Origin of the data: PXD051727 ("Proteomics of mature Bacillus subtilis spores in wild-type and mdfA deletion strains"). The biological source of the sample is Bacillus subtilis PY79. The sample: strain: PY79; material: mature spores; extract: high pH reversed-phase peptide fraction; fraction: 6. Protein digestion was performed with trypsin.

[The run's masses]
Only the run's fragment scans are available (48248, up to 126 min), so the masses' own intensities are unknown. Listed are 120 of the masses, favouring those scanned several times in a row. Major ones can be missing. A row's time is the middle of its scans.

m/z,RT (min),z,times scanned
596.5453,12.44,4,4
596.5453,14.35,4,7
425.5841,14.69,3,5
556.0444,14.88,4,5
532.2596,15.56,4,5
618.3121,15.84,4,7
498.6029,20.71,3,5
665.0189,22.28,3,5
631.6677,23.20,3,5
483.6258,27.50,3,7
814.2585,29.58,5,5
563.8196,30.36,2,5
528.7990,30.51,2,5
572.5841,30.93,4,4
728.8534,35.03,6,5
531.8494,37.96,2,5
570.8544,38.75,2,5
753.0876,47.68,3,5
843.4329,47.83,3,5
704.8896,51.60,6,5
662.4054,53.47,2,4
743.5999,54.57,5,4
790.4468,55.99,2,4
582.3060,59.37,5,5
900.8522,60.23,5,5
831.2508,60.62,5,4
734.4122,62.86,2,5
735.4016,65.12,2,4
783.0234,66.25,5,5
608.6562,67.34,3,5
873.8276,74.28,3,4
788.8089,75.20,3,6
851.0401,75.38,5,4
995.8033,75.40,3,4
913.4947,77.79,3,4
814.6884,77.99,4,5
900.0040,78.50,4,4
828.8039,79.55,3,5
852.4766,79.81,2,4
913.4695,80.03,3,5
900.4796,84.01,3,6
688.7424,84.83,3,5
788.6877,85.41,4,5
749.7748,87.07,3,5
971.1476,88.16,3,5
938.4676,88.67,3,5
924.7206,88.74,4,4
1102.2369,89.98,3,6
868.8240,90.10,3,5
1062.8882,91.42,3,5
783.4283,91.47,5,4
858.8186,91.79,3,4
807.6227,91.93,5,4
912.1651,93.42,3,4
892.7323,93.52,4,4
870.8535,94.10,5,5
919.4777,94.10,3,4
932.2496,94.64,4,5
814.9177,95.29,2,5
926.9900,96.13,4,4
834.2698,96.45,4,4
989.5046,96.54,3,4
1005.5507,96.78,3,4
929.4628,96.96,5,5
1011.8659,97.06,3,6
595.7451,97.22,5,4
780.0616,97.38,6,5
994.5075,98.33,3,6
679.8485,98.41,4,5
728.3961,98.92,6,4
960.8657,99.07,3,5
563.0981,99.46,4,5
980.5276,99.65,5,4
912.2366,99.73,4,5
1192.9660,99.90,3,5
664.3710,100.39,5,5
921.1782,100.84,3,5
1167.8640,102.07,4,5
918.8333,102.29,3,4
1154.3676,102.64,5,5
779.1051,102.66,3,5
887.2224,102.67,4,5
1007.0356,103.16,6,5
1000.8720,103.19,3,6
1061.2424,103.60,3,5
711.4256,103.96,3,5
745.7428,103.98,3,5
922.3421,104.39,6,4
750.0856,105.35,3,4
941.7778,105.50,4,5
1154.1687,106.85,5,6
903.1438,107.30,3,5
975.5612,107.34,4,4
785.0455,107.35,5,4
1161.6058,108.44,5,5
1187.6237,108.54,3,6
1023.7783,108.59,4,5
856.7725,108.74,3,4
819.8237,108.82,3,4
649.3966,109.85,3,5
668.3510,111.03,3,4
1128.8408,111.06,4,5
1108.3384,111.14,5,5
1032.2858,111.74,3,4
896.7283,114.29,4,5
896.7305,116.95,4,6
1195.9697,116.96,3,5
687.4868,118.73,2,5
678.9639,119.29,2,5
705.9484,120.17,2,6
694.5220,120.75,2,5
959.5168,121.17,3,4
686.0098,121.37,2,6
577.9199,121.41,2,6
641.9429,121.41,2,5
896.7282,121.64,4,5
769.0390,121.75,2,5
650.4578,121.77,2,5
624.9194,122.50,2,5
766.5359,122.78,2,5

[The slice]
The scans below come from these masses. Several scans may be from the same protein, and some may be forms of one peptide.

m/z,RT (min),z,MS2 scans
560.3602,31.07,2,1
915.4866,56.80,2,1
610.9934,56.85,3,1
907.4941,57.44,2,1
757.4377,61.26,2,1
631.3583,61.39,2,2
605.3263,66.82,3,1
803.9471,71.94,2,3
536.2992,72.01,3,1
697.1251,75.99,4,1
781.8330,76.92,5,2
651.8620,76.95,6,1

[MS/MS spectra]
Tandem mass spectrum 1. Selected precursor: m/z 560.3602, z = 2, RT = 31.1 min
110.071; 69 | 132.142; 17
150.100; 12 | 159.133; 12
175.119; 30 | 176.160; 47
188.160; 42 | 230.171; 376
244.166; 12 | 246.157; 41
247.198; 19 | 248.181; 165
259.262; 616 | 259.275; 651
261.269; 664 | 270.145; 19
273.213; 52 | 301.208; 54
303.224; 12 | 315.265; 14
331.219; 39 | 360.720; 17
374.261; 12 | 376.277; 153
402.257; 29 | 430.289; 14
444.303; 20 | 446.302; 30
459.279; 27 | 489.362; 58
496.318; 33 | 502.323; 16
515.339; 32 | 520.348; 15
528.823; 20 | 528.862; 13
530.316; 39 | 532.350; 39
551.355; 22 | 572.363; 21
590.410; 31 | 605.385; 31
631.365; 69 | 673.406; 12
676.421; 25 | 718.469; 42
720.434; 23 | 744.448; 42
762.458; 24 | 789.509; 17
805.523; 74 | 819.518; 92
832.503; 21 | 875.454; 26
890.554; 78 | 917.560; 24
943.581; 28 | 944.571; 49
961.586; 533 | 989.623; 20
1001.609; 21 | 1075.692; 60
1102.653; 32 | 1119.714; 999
Fragment assignments: y1+ +K(+229.16) (376.277); y2+ +L (489.362); y3+ +T (590.410); y5+ +GA (718.469); y6+ +T (819.518); b1+ +(+229.16)-A (301.208); b2+ +T (402.257); b3+ +G (459.279); b4+ +A (530.316); b5+ +T (631.365); b6+ +L (744.448); a1+ (273.213); a2+ (374.261); a4+ (502.323); parent-H2O++ (551.355); parent+ (1119.714); tag ion (230.171)
Peptide: (+229.16)-ATGATLK(+229.16)
Estimated confidence: 0.90

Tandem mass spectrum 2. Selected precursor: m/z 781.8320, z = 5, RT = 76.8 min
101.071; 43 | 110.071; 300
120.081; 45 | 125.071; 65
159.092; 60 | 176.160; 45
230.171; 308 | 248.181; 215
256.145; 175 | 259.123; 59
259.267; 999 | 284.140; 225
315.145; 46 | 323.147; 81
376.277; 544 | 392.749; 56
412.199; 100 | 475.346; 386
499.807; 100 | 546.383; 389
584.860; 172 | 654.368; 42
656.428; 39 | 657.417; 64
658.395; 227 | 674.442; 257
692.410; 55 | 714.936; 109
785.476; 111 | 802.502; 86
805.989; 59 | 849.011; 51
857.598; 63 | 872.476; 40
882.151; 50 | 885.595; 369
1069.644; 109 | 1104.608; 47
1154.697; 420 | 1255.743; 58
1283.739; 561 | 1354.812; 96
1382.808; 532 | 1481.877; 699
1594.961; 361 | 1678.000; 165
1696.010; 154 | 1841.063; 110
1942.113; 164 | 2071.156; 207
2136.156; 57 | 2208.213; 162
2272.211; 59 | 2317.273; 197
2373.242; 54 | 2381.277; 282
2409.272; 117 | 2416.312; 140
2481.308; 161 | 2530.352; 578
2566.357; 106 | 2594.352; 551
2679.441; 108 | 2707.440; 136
Fragment assignments: y1+ +K(+229.16) (376.277); y2+ +V (475.346); y3+ +A (546.383); y4+ +Q (674.442); y5+ +Q (802.502); b4+ (885.595); b7+ +PGD (1154.697); b8+ +E (1283.739); b9+ +V (1382.808); b10+ +V (1481.877); b11+ +I (1594.961); b12+ +T (1696.010); b16+ (2272.211); b17+ +H (2409.272); b19+ +AN (2594.352); b20+ +I (2707.440); y4-H2O+ (656.428); y4-NH3+ (657.417); y5-NH3+ (785.476); b12-H2O+ (1678.000); b13-H2O+ (1841.063); b14-CH4SO+ (1942.113); b15-CH4SO+ (2071.156); b16-CH4SO+ (2208.213); b18-CH4SO+ (2416.312); b19-CH4SO+ (2530.352); a4+ (857.598); a8+ (1255.743); a9+ (1354.812); a17+ (2381.277); a19+ (2566.357); a20+ (2679.441); internal PW-CO (256.145); internal PW (284.140); internal WQ (315.145); internal HAN (323.147); internal PWQ (412.199); imm(Q) (101.071); imm(H) (110.071); imm(W) (159.092); tag ion (230.171)
Peptide: (+229.16)-ANLK(+229.16)PGDEVVITYM(+15.99)EHHANIIPWQQAVK(+229.16)
Estimated confidence: 0.99

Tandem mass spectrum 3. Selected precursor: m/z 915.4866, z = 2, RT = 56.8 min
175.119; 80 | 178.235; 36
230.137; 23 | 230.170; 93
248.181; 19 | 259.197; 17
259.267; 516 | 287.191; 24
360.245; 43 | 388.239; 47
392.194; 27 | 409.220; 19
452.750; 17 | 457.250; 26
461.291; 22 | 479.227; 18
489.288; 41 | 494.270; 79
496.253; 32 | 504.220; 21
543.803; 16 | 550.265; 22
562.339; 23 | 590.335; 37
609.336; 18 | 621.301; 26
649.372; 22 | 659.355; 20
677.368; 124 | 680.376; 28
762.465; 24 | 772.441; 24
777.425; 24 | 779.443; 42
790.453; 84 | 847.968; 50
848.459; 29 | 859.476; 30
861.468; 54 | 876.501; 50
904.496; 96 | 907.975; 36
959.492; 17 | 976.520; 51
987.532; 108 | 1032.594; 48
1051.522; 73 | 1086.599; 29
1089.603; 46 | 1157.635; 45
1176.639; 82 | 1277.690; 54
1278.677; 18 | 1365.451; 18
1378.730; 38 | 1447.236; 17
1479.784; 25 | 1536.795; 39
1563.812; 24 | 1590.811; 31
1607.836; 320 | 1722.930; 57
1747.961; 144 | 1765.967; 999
Fragment assignments: y1+ +R (175.119); y3+ +YA (409.220); y4+ +S (496.253); y5+ +L (609.336); y6+ +A (680.376); y7+ +V (779.443); b1+ +(+229.16)-G (287.191); b2+ +T (388.239); b3+ +T (489.288); b4+ +T (590.335); b5+ +S (677.368); b6+ +L (790.453); b7+ +N (904.496); b8+ +M(+15.99) (1051.522); y3-NH3+ (392.194); y4-NH3+ (479.227); y9-CH4SO+ (976.520); y10-CH4SO+ (1089.603); y11-CH4SO+ (1176.639); y12-CH4SO+ (1277.690); y13-CH4SO+ (1378.730); y14-CH4SO+ (1479.784); b5-H2O+ (659.355); b6-H2O+ (772.441); b8-CH4SO+ (987.532); b9-CH4SO+ (1086.599); b10-CH4SO+ (1157.635); a1+ (259.197); a2+ (360.245); a3+ (461.291); a4+ (562.339); a5+ (649.372); a7+ (876.501); tag ion (230.170)
Peptide: (+229.16)-GTTTSLNM(+15.99)VALSYAR
Estimated confidence: 0.99

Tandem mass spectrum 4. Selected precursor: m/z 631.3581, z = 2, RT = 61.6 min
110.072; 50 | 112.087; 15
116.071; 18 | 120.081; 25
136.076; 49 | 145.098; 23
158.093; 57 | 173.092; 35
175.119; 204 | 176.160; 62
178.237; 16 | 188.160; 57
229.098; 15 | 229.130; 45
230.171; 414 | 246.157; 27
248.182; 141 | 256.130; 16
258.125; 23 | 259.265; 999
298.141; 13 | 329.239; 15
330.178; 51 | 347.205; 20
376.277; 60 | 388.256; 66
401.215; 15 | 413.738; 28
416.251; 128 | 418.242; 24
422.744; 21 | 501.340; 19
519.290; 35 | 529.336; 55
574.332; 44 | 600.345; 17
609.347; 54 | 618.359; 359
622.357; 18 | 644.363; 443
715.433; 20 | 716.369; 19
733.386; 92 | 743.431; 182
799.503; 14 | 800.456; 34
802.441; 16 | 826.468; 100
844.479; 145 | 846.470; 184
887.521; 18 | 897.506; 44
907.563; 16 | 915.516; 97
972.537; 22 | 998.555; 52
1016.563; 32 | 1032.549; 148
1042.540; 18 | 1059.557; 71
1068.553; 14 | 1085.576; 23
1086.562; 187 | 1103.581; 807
Fragment assignments: y1+ +R (175.119); y2+ +A (246.157); y3+ +T (347.205); y4+ +A (418.242); y5+ +T (519.290); y6+ +V (618.359); y7+ +D (733.386); y8+ +L (846.470); b1+ +(+229.16)-W (416.251); b2+ +L (529.336); b3+ +D (644.363); b4+ +V (743.431); b5+ +T (844.479); b6+ +A (915.516); b7+ +T (1016.563); y1-NH3+ (158.093); y2-NH3+ (229.130); y3-NH3+ (330.178); y4-NH3+ (401.215); y6-H2O+ (600.345); b5-H2O+ (826.468); b6-H2O+ (897.506); b7-H2O+ (998.555); a1+ (388.256); a2+ (501.340); a4+ (715.433); a6+ (887.521); parent-H2O++ (622.357); internal TA-CO (145.098); internal TA (173.092); imm(R-NH3) (112.087); tag ion (230.171)
Peptide: (+229.16)-WLDVTATAR
Estimated confidence: 0.99

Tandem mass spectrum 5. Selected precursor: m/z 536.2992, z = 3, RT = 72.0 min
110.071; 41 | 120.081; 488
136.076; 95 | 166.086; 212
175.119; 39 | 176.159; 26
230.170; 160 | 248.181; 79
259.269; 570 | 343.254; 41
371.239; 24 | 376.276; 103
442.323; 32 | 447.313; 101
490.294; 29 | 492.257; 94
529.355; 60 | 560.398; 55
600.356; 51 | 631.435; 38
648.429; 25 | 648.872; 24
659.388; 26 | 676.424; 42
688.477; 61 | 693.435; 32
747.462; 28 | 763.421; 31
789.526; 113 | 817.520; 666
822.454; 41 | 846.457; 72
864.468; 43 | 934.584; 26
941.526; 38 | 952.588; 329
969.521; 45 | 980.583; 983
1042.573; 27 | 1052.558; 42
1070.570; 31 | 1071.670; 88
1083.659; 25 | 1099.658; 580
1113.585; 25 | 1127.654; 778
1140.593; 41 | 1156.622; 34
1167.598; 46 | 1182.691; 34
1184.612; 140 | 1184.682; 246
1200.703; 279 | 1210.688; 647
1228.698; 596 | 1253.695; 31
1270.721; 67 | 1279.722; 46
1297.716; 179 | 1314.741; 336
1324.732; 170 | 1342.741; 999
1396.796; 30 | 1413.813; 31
Fragment assignments: y1+ +F (166.086); b2+ +(+229.16)-TK(+229.16) (688.477); b3+ +E (817.520); b4+ +Y (980.583); b5+ +F (1127.654); b6+ +T (1228.698); b7+ +N (1342.741); b6-H2O+ (1210.688); b7-H2O+ (1324.732); a3+ (789.526); a4+ (952.588); a5+ (1099.658); a6+ (1200.703); a7+ (1314.741); imm(F) (120.081); imm(Y) (136.076); tag ion (230.170)
Peptide: (+229.16)-TK(+229.16)EYFTNVF
Estimated confidence: 0.99

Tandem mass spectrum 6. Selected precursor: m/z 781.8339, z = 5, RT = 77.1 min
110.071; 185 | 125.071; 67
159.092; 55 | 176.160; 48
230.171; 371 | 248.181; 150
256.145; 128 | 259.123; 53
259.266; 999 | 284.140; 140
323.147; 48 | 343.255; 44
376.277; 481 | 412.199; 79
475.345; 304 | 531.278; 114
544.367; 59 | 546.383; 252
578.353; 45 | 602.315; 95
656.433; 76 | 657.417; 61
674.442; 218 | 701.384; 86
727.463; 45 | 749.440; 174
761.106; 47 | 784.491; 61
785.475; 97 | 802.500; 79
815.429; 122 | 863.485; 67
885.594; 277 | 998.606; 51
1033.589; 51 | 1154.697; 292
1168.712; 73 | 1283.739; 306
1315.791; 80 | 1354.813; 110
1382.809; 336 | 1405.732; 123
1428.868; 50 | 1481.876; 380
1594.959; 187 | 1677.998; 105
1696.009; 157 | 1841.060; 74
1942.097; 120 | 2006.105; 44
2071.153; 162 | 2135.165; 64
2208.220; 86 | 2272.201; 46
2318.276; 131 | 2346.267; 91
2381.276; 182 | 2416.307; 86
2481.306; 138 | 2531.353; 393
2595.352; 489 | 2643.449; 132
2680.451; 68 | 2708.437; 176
Same precursor as scan 2 and at about the same time. The peaks in common include that scan's b11+, b12+, b16+, y1+, y2+, y3+, y4+ and y5+.
Fragment assignments: y1+ +K(+229.16) (376.277); y2+ +V (475.345); y3+ +A (546.383); y4+ +Q (674.442); y5+ +Q (802.500); b4+ (885.594); b7+ +PGD (1154.697); b8+ +E (1283.739); b9+ +V (1382.809); b10+ +V (1481.876); b11+ +I (1594.959); b12+ +T (1696.009); b14+ +YM(+15.99) (2006.105); b15+ +E (2135.165); b16+ +H (2272.201); y4-H2O+ (656.433); y4-NH3+ (657.417); y5-NH3+ (785.475); b12-H2O+ (1677.998); b13-H2O+ (1841.060); b14-CH4SO+ (1942.097); b15-CH4SO+ (2071.153); b16-CH4SO+ (2208.220); b18-CH4SO+ (2416.307); b20-CH4SO+ (2643.449); a9+ (1354.813); internal PW-CO (256.145); internal PW (284.140); internal HAN (323.147); internal PWQ (412.199); imm(H) (110.071); imm(W) (159.092); tag ion (230.171)
Peptide: (+229.16)-ANLK(+229.16)PGDEVVITYM(+15.99)EHHANIIPWQQAVK(+229.16)
Estimated confidence: 0.99
Likely co-fragmented peptide: (+229.16)-WDAVNPFEK(+229.16), 2+, precursor 782.43. Ions: b2+ (531.278); b3+ (602.315); b4+ (701.384); y4+ (749.440); b5+ (815.429); y5+ (863.485); y7+ (1033.589)

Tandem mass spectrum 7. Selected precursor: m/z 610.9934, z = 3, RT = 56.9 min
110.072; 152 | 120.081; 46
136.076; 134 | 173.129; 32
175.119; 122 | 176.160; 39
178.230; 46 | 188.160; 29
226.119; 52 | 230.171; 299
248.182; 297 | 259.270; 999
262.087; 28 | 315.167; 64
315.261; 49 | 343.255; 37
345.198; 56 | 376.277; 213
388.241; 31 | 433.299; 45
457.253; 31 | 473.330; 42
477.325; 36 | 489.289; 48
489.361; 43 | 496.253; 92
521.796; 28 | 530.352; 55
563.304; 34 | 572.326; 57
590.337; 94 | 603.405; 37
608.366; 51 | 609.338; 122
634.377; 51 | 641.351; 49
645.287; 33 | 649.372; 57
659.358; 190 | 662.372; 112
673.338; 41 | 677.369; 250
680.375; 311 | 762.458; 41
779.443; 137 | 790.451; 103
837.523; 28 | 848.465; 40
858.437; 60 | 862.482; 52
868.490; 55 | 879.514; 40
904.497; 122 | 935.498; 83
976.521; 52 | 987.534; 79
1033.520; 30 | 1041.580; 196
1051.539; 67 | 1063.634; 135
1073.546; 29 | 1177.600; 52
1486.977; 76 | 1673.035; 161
Fragment assignments: y1+ +R (175.119); y4+ +SYA (496.253); y5+ +L (609.338); y6+ +A (680.375); y7+ +V (779.443); b2+ +(+229.16)-GT (388.241); b3+ +T (489.289); b4+ +T (590.337); b5+ +S (677.369); b6+ +L (790.451); b7+ +N (904.497); b8+ +M(+15.99) (1051.539); y8-CH4SO+ (862.482); y9-CH4SO+ (976.521); b4-H2O+ (572.326); b5-H2O+ (659.358); b8-CH4SO+ (987.534); b8-H2O+ (1033.520); a5+ (649.372); a6+ (762.458); internal SLN (315.167); imm(Y) (136.076); tag ion (230.171)
Peptide: (+229.16)-GTTTSLNM(+15.99)VALSYAR isolated at M+1
Estimated confidence: 0.99

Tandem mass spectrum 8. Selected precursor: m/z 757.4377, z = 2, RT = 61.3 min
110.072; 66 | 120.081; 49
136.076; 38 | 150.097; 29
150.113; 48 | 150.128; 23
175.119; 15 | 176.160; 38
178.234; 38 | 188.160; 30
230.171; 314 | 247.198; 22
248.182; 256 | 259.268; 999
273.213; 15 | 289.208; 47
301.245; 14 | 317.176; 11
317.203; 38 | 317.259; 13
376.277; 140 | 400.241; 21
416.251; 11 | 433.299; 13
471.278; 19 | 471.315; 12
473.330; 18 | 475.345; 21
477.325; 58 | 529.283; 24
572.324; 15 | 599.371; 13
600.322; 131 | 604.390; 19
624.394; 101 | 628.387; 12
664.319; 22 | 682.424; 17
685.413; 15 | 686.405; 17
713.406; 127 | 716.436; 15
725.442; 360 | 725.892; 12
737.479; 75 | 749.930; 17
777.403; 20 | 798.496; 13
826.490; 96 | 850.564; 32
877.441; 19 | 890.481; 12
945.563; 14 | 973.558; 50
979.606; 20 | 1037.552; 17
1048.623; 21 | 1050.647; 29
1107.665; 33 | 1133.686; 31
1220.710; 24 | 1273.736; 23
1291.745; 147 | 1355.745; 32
Fragment assignments: y1+ +K(+229.16) (376.277); y2+ +T (477.325); y3+ +F (624.394); y4+ +I (737.479); y5+ +I (850.564); y6+ +E (979.606); y7+ +A (1050.647); b1+ +(+229.16)-S (317.203); b4+ +M(+15.99)AE (664.319); b5+ +I (777.403); b6+ +I (890.481); b7+ +F (1037.552); y8-CH4SO+ (1133.686); b2-CH4SO+ (400.241); b3-CH4SO+ (471.278); b4-CH4SO+ (600.322); b5-CH4SO+ (713.406); b6-CH4SO+ (826.490); b7-CH4SO+ (973.558); a1+ (289.208); parent-CH4SO++ (725.442); imm(F) (120.081); tag ion (230.171)
Peptide: (+229.16)-SM(+15.99)AEIIFTK(+229.16)
Estimated confidence: 0.99

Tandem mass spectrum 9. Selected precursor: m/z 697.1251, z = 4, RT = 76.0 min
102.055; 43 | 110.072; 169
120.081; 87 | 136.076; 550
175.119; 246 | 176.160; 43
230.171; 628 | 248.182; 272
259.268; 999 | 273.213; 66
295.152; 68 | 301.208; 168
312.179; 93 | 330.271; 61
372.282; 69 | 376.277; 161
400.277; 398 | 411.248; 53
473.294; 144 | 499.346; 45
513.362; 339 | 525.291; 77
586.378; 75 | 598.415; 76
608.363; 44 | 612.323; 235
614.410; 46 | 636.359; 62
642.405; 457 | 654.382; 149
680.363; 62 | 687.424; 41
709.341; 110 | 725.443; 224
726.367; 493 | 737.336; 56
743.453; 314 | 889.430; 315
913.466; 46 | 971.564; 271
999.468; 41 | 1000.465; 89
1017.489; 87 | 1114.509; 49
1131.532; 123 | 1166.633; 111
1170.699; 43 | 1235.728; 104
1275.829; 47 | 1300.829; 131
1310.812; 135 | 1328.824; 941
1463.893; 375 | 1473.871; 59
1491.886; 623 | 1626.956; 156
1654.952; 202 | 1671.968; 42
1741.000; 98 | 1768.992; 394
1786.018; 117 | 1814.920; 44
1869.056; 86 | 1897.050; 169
Fragment assignments: y1+ +R (175.119); y2+ +H (312.179); y3+ +V (411.248); y4+ +N (525.291); y5+ +S (612.323); y6+ +N (726.367); y7+ +Y (889.430); y8+ +Q (1017.489); y9+ +N (1131.532); y12+ +K(+229.16)YY (1814.920); b1+ +(+229.16)-A (301.208); b2+ +V (400.277); b3+ +I (513.362); b4+ +E (642.405); b5+ +T (743.453); b7+ +LD (971.564); b8+ +K(+229.16) (1328.824); b9+ +Y (1491.886); b10+ +Y (1654.952); b11+ +N (1768.992); b12+ +Q (1897.050); y2-NH3+ (295.152); y6-NH3+ (709.341); y8-NH3+ (1000.465); y9-NH3+ (1114.509); b5-H2O+ (725.443); b8-H2O+ (1310.812); b9-H2O+ (1473.871); a1+ (273.213); a2+ (372.282); a4+ (614.410); a8+ (1300.829); a9+ (1463.893); a10+ (1626.956); a11+ (1741.000); a12+ (1869.056); internal DK(+229.16) (473.294); internal LDK(+229.16) (586.378); internal DK(+229.16)Y (636.359); internal TLDK(+229.16) (687.424); imm(E) (102.055); imm(H) (110.072); imm(Y) (136.076); tag ion (230.171)
Peptide: (+229.16)-AVIETLDK(+229.16)YYNQYNSNVHR
Estimated confidence: 0.99

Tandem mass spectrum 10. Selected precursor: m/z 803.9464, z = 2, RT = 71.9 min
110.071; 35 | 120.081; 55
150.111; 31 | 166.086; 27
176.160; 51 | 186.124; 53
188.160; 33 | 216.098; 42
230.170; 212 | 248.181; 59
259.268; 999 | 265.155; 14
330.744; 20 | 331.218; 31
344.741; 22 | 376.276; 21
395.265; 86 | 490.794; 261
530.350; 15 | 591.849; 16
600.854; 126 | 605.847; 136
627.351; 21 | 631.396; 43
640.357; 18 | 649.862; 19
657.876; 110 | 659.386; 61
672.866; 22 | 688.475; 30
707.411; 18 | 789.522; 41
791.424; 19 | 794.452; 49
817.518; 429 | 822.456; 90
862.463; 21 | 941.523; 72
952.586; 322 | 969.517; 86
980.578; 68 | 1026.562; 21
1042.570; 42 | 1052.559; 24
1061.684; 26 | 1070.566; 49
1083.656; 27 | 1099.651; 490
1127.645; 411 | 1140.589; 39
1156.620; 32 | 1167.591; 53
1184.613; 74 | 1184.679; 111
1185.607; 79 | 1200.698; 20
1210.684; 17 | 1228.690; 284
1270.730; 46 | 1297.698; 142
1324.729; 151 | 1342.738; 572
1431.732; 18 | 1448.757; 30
Same neutral mass as scan 5, at another charge and at about the same time. The peaks in common include that scan's b2+, b3+, b4+, b5+, b6+, b7+ and y1+.
Fragment assignments: y1+ +F (166.086); y2+ +V (265.155); b1+ +(+229.16)-T (331.218); b2+ +K(+229.16) (688.475); b3+ +E (817.518); b4+ +Y (980.578); b4++ (490.794); b5+ +F (1127.645); b6+ +T (1228.690); b7+ +N (1342.738); b6-H2O+ (1210.684); b6-H2O++ (605.847); b7-H2O+ (1324.729); a3+ (789.522); a4+ (952.586); a5+ (1099.651); a6+ (1200.698); imm(F) (120.081); tag ion (230.170)
Peptide: (+229.16)-TK(+229.16)EYFTNVF
Estimated confidence: 0.99

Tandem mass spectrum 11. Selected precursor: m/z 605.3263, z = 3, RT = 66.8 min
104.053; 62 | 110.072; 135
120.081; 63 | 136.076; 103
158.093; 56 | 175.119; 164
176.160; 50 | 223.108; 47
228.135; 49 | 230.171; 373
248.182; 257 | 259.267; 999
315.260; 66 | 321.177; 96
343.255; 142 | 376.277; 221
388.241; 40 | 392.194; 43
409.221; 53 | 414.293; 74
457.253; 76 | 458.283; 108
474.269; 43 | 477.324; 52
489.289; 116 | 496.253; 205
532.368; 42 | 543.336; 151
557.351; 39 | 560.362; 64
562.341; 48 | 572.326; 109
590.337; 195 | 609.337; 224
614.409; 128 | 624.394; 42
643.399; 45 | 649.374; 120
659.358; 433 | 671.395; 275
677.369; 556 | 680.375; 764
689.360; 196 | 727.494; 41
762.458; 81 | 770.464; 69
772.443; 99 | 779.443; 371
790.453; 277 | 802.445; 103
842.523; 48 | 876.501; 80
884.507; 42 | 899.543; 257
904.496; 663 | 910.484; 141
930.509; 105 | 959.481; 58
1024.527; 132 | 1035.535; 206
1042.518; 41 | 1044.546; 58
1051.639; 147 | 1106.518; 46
Against scan 3, this peptide measures about 16.00 Da lighter. Shared peaks include that scan's b6+, b7+, y1+, y3+, y4+, y5+, y6+ and y7+. Shifted by that mass: that scan's b8+ to 1035.535.
Fragment assignments: y1+ +R (175.119); y3+ +YA (409.221); y4+ +S (496.253); y5+ +L (609.337); y6+ +A (680.375); y7+ +V (779.443); y8+ +M (910.484); y9+ +N (1024.527); b2+ +(+229.16)-GT (388.241); b3+ +T (489.289); b4+ +T (590.337); b5+ +S (677.369); b6+ +L (790.453); b7+ +N (904.496); b8+ +M (1035.535); y1-NH3+ (158.093); y3-NH3+ (392.194); b4-H2O+ (572.326); b5-H2O+ (659.358); b6-H2O+ (772.443); a4+ (562.341); a5+ (649.374); a6+ (762.458); a7+ (876.501); internal LN (228.135); imm(M) (104.053); imm(Y) (136.076); tag ion (230.171)
Peptide: (+229.16)-GTTTSLNMVALSYAR
Estimated confidence: 0.99

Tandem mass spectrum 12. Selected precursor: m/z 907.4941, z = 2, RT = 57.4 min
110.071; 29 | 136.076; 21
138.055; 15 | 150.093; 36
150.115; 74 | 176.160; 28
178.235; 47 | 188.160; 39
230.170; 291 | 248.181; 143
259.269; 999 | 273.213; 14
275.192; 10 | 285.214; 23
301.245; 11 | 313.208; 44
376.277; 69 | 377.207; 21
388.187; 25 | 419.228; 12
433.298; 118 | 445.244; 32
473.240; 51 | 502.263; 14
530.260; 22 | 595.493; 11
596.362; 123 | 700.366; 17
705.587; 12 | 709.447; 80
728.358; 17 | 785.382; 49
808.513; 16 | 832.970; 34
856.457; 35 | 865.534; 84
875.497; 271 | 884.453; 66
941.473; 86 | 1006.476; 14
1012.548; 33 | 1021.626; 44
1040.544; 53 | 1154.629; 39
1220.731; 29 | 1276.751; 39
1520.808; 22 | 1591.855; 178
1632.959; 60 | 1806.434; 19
Fragment assignments: y1+ +K(+229.16) (376.277); y2+ +G (433.298); y3+ +Y (596.362); y4+ +L (709.447); y5+ +V (808.513); y6+ +G (865.534); y8+ +GV (1021.626); y11+ +GPT (1276.751); b1+ +(+229.16)-M(+15.99) (377.207); b2-CH4SO+ (473.240); b3-CH4SO+ (530.260); b5-CH4SO+ (728.358); b6-CH4SO+ (785.382); b7-CH4SO+ (884.453); b8-CH4SO+ (941.473); b9-CH4SO+ (1040.544); imm(Y) (136.076); tag ion (230.170)
Peptide: (+229.16)-M(+15.99)C(+57.02)GPTGVGVLYGK(+229.16) isolated at M+1
Estimated confidence: 0.99

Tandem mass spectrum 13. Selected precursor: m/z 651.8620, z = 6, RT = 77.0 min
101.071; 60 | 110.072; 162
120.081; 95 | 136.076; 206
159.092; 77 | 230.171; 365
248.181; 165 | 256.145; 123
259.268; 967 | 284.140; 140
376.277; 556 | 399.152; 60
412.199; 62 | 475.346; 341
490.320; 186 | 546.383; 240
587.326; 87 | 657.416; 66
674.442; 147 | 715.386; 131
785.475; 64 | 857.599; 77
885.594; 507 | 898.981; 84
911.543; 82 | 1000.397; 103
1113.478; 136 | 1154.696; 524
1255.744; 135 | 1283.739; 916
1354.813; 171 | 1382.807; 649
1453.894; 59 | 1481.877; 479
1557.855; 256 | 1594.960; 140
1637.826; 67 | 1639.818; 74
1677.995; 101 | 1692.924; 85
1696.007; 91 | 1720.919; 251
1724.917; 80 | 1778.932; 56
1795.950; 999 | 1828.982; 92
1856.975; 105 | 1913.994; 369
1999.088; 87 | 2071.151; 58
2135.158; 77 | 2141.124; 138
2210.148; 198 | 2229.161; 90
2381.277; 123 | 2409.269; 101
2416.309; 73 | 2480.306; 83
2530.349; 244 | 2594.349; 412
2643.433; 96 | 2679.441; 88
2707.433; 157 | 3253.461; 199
Fragment assignments: y1+ +K(+229.16) (376.277); y2+ +V (475.346); y3+ +A (546.383); y4+ +Q (674.442); y16+ (2210.148); b4+ (885.594); b7+ +PGD (1154.696); b8+ +E (1283.739); b9+ +V (1382.807); b10+ +V (1481.877); b11+ +I (1594.960); b12+ +T (1696.007); b15+ +YM(+15.99)E (2135.158); b17+ +HH (2409.269); b18+ +A (2480.306); b19+ +N (2594.349); b20+ +I (2707.433); y4-NH3+ (657.416); y5-NH3+ (785.475); b12-H2O+ (1677.995); b15-CH4SO+ (2071.151); b18-CH4SO+ (2416.309); b19-CH4SO+ (2530.349); b20-CH4SO+ (2643.433); a4+ (857.599); a8+ (1255.744); a9+ (1354.813); a17+ (2381.277); a20+ (2679.441); internal PW-CO (256.145); internal PW (284.140); internal PGDE (399.152); internal PWQ (412.199); imm(Q) (101.071); imm(H) (110.072); imm(Y) (136.076); imm(W) (159.092); tag ion (230.171)
Peptide: (+229.16)-ANLK(+229.16)PGDEVVITYM(+15.99)EHHANIIPWQQAVK(+229.16) isolated at M+1
Estimated confidence: 0.95

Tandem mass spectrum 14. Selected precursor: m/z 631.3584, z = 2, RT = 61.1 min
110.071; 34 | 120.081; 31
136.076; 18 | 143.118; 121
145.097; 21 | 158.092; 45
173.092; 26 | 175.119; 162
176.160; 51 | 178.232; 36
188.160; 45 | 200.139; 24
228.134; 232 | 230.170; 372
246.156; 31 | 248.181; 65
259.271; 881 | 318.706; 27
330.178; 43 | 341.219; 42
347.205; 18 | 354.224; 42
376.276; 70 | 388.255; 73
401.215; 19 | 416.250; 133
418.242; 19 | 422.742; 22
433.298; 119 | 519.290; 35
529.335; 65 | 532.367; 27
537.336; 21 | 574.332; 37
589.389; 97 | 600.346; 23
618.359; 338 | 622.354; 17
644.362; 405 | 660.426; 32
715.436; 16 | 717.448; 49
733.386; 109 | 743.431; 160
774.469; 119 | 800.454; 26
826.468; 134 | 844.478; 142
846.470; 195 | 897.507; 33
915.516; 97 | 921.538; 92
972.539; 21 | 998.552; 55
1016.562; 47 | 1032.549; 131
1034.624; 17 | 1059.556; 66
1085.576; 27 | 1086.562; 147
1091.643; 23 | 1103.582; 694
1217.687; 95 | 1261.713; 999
The same precursor as scan 4. Shared peaks include scan 4's y1+, y2+, y3+, y4+, y5+, y6+, y7+ and y8+.
Fragment assignments: y1+ +R (175.119); y2+ +A (246.156); y3+ +T (347.205); y4+ +A (418.242); y5+ +T (519.290); y6+ +V (618.359); y7+ +D (733.386); y8+ +L (846.470); b1+ +(+229.16)-W (416.250); b2+ +L (529.335); b3+ +D (644.362); b4+ +V (743.431); b5+ +T (844.478); b6+ +A (915.516); b7+ +T (1016.562); y1-NH3+ (158.092); y3-NH3+ (330.178); y4-NH3+ (401.215); y6-H2O+ (600.346); b5-H2O+ (826.468); b6-H2O+ (897.507); b7-H2O+ (998.552); a1+ (388.255); a4+ (715.436); parent-H2O++ (622.354); parent+ (1261.713); tag ion (230.170)
Peptide: (+229.16)-WLDVTATAR
Estimated confidence: 0.99

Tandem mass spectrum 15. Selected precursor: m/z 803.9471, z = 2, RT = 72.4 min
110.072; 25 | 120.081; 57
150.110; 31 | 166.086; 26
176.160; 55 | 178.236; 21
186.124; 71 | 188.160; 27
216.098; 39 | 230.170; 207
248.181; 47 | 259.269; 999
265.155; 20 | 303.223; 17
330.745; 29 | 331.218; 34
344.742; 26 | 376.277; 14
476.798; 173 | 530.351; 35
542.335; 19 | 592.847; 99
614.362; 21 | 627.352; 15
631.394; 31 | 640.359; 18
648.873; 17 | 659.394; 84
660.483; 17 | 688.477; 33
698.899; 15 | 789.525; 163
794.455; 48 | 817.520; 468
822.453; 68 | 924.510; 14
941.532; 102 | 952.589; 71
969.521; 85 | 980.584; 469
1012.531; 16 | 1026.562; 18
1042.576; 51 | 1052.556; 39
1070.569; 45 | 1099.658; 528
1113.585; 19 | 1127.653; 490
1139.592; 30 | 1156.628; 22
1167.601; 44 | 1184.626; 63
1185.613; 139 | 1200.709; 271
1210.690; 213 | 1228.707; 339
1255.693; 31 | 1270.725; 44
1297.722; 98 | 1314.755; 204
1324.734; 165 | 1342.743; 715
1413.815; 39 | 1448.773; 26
Same precursor as scan 10. The peaks in common include that scan's b2+, b3+, b4+, b5+, b6+, b7+, y1+ and y2+.
Fragment assignments: y1+ +F (166.086); y2+ +V (265.155); b1+ +(+229.16)-T (331.218); b2+ +K(+229.16) (688.477); b3+ +E (817.520); b4+ +Y (980.584); b5+ +F (1127.653); b6+ +T (1228.707); b7+ +N (1342.743); b6-H2O+ (1210.690); b7-H2O+ (1324.734); a1+ (303.223); a2+ (660.483); a3+ (789.525); a4+ (952.589); a5+ (1099.658); a6+ (1200.709); a7+ (1314.755); internal TN (216.098); imm(F) (120.081); tag ion (230.170)
Peptide: (+229.16)-TK(+229.16)EYFTNVF
Estimated confidence: 0.99

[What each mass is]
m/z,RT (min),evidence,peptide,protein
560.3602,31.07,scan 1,(+229.16)-ATGATLK(+229.16),sufS
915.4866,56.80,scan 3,(+229.16)-GTTTSLNM(+15.99)VALSYAR,sufS
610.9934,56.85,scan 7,(+229.16)-GTTTSLNM(+15.99)VALSYAR isolated at M+1,sufS
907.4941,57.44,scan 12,(+229.16)-M(+15.99)C(+57.02)GPTGVGVLYGK(+229.16) isolated at M+1,sufS
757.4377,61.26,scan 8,(+229.16)-SM(+15.99)AEIIFTK(+229.16),sufS
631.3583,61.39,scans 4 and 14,(+229.16)-WLDVTATAR,sufS
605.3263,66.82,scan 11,(+229.16)-GTTTSLNMVALSYAR,sufS
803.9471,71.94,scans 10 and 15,(+229.16)-TK(+229.16)EYFTNVF,sufS
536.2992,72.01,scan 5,(+229.16)-TK(+229.16)EYFTNVF,sufS
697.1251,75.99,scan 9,(+229.16)-AVIETLDK(+229.16)YYNQYNSNVHR,sufS
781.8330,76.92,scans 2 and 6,(+229.16)-ANLK(+229.16)PGDEVVITYM(+15.99)EHHANIIPWQQAVK(+229.16),sufS
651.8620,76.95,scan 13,(+229.16)-ANLK(+229.16)PGDEVVITYM(+15.99)EHHANIIPWQQAVK(+229.16) isolated at M+1,sufS

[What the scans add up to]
- Scans 1, 2, 3, 4, 5, 6, 7, 8, 9, 10, 11, 12, 13, 14 and 15: 8 peptides of Cysteine desulfurase SufS (sufS, O32164). These scans cover residues 36-54, 82-140, 225-237, 368-376 and 398-406 of its 406 residues.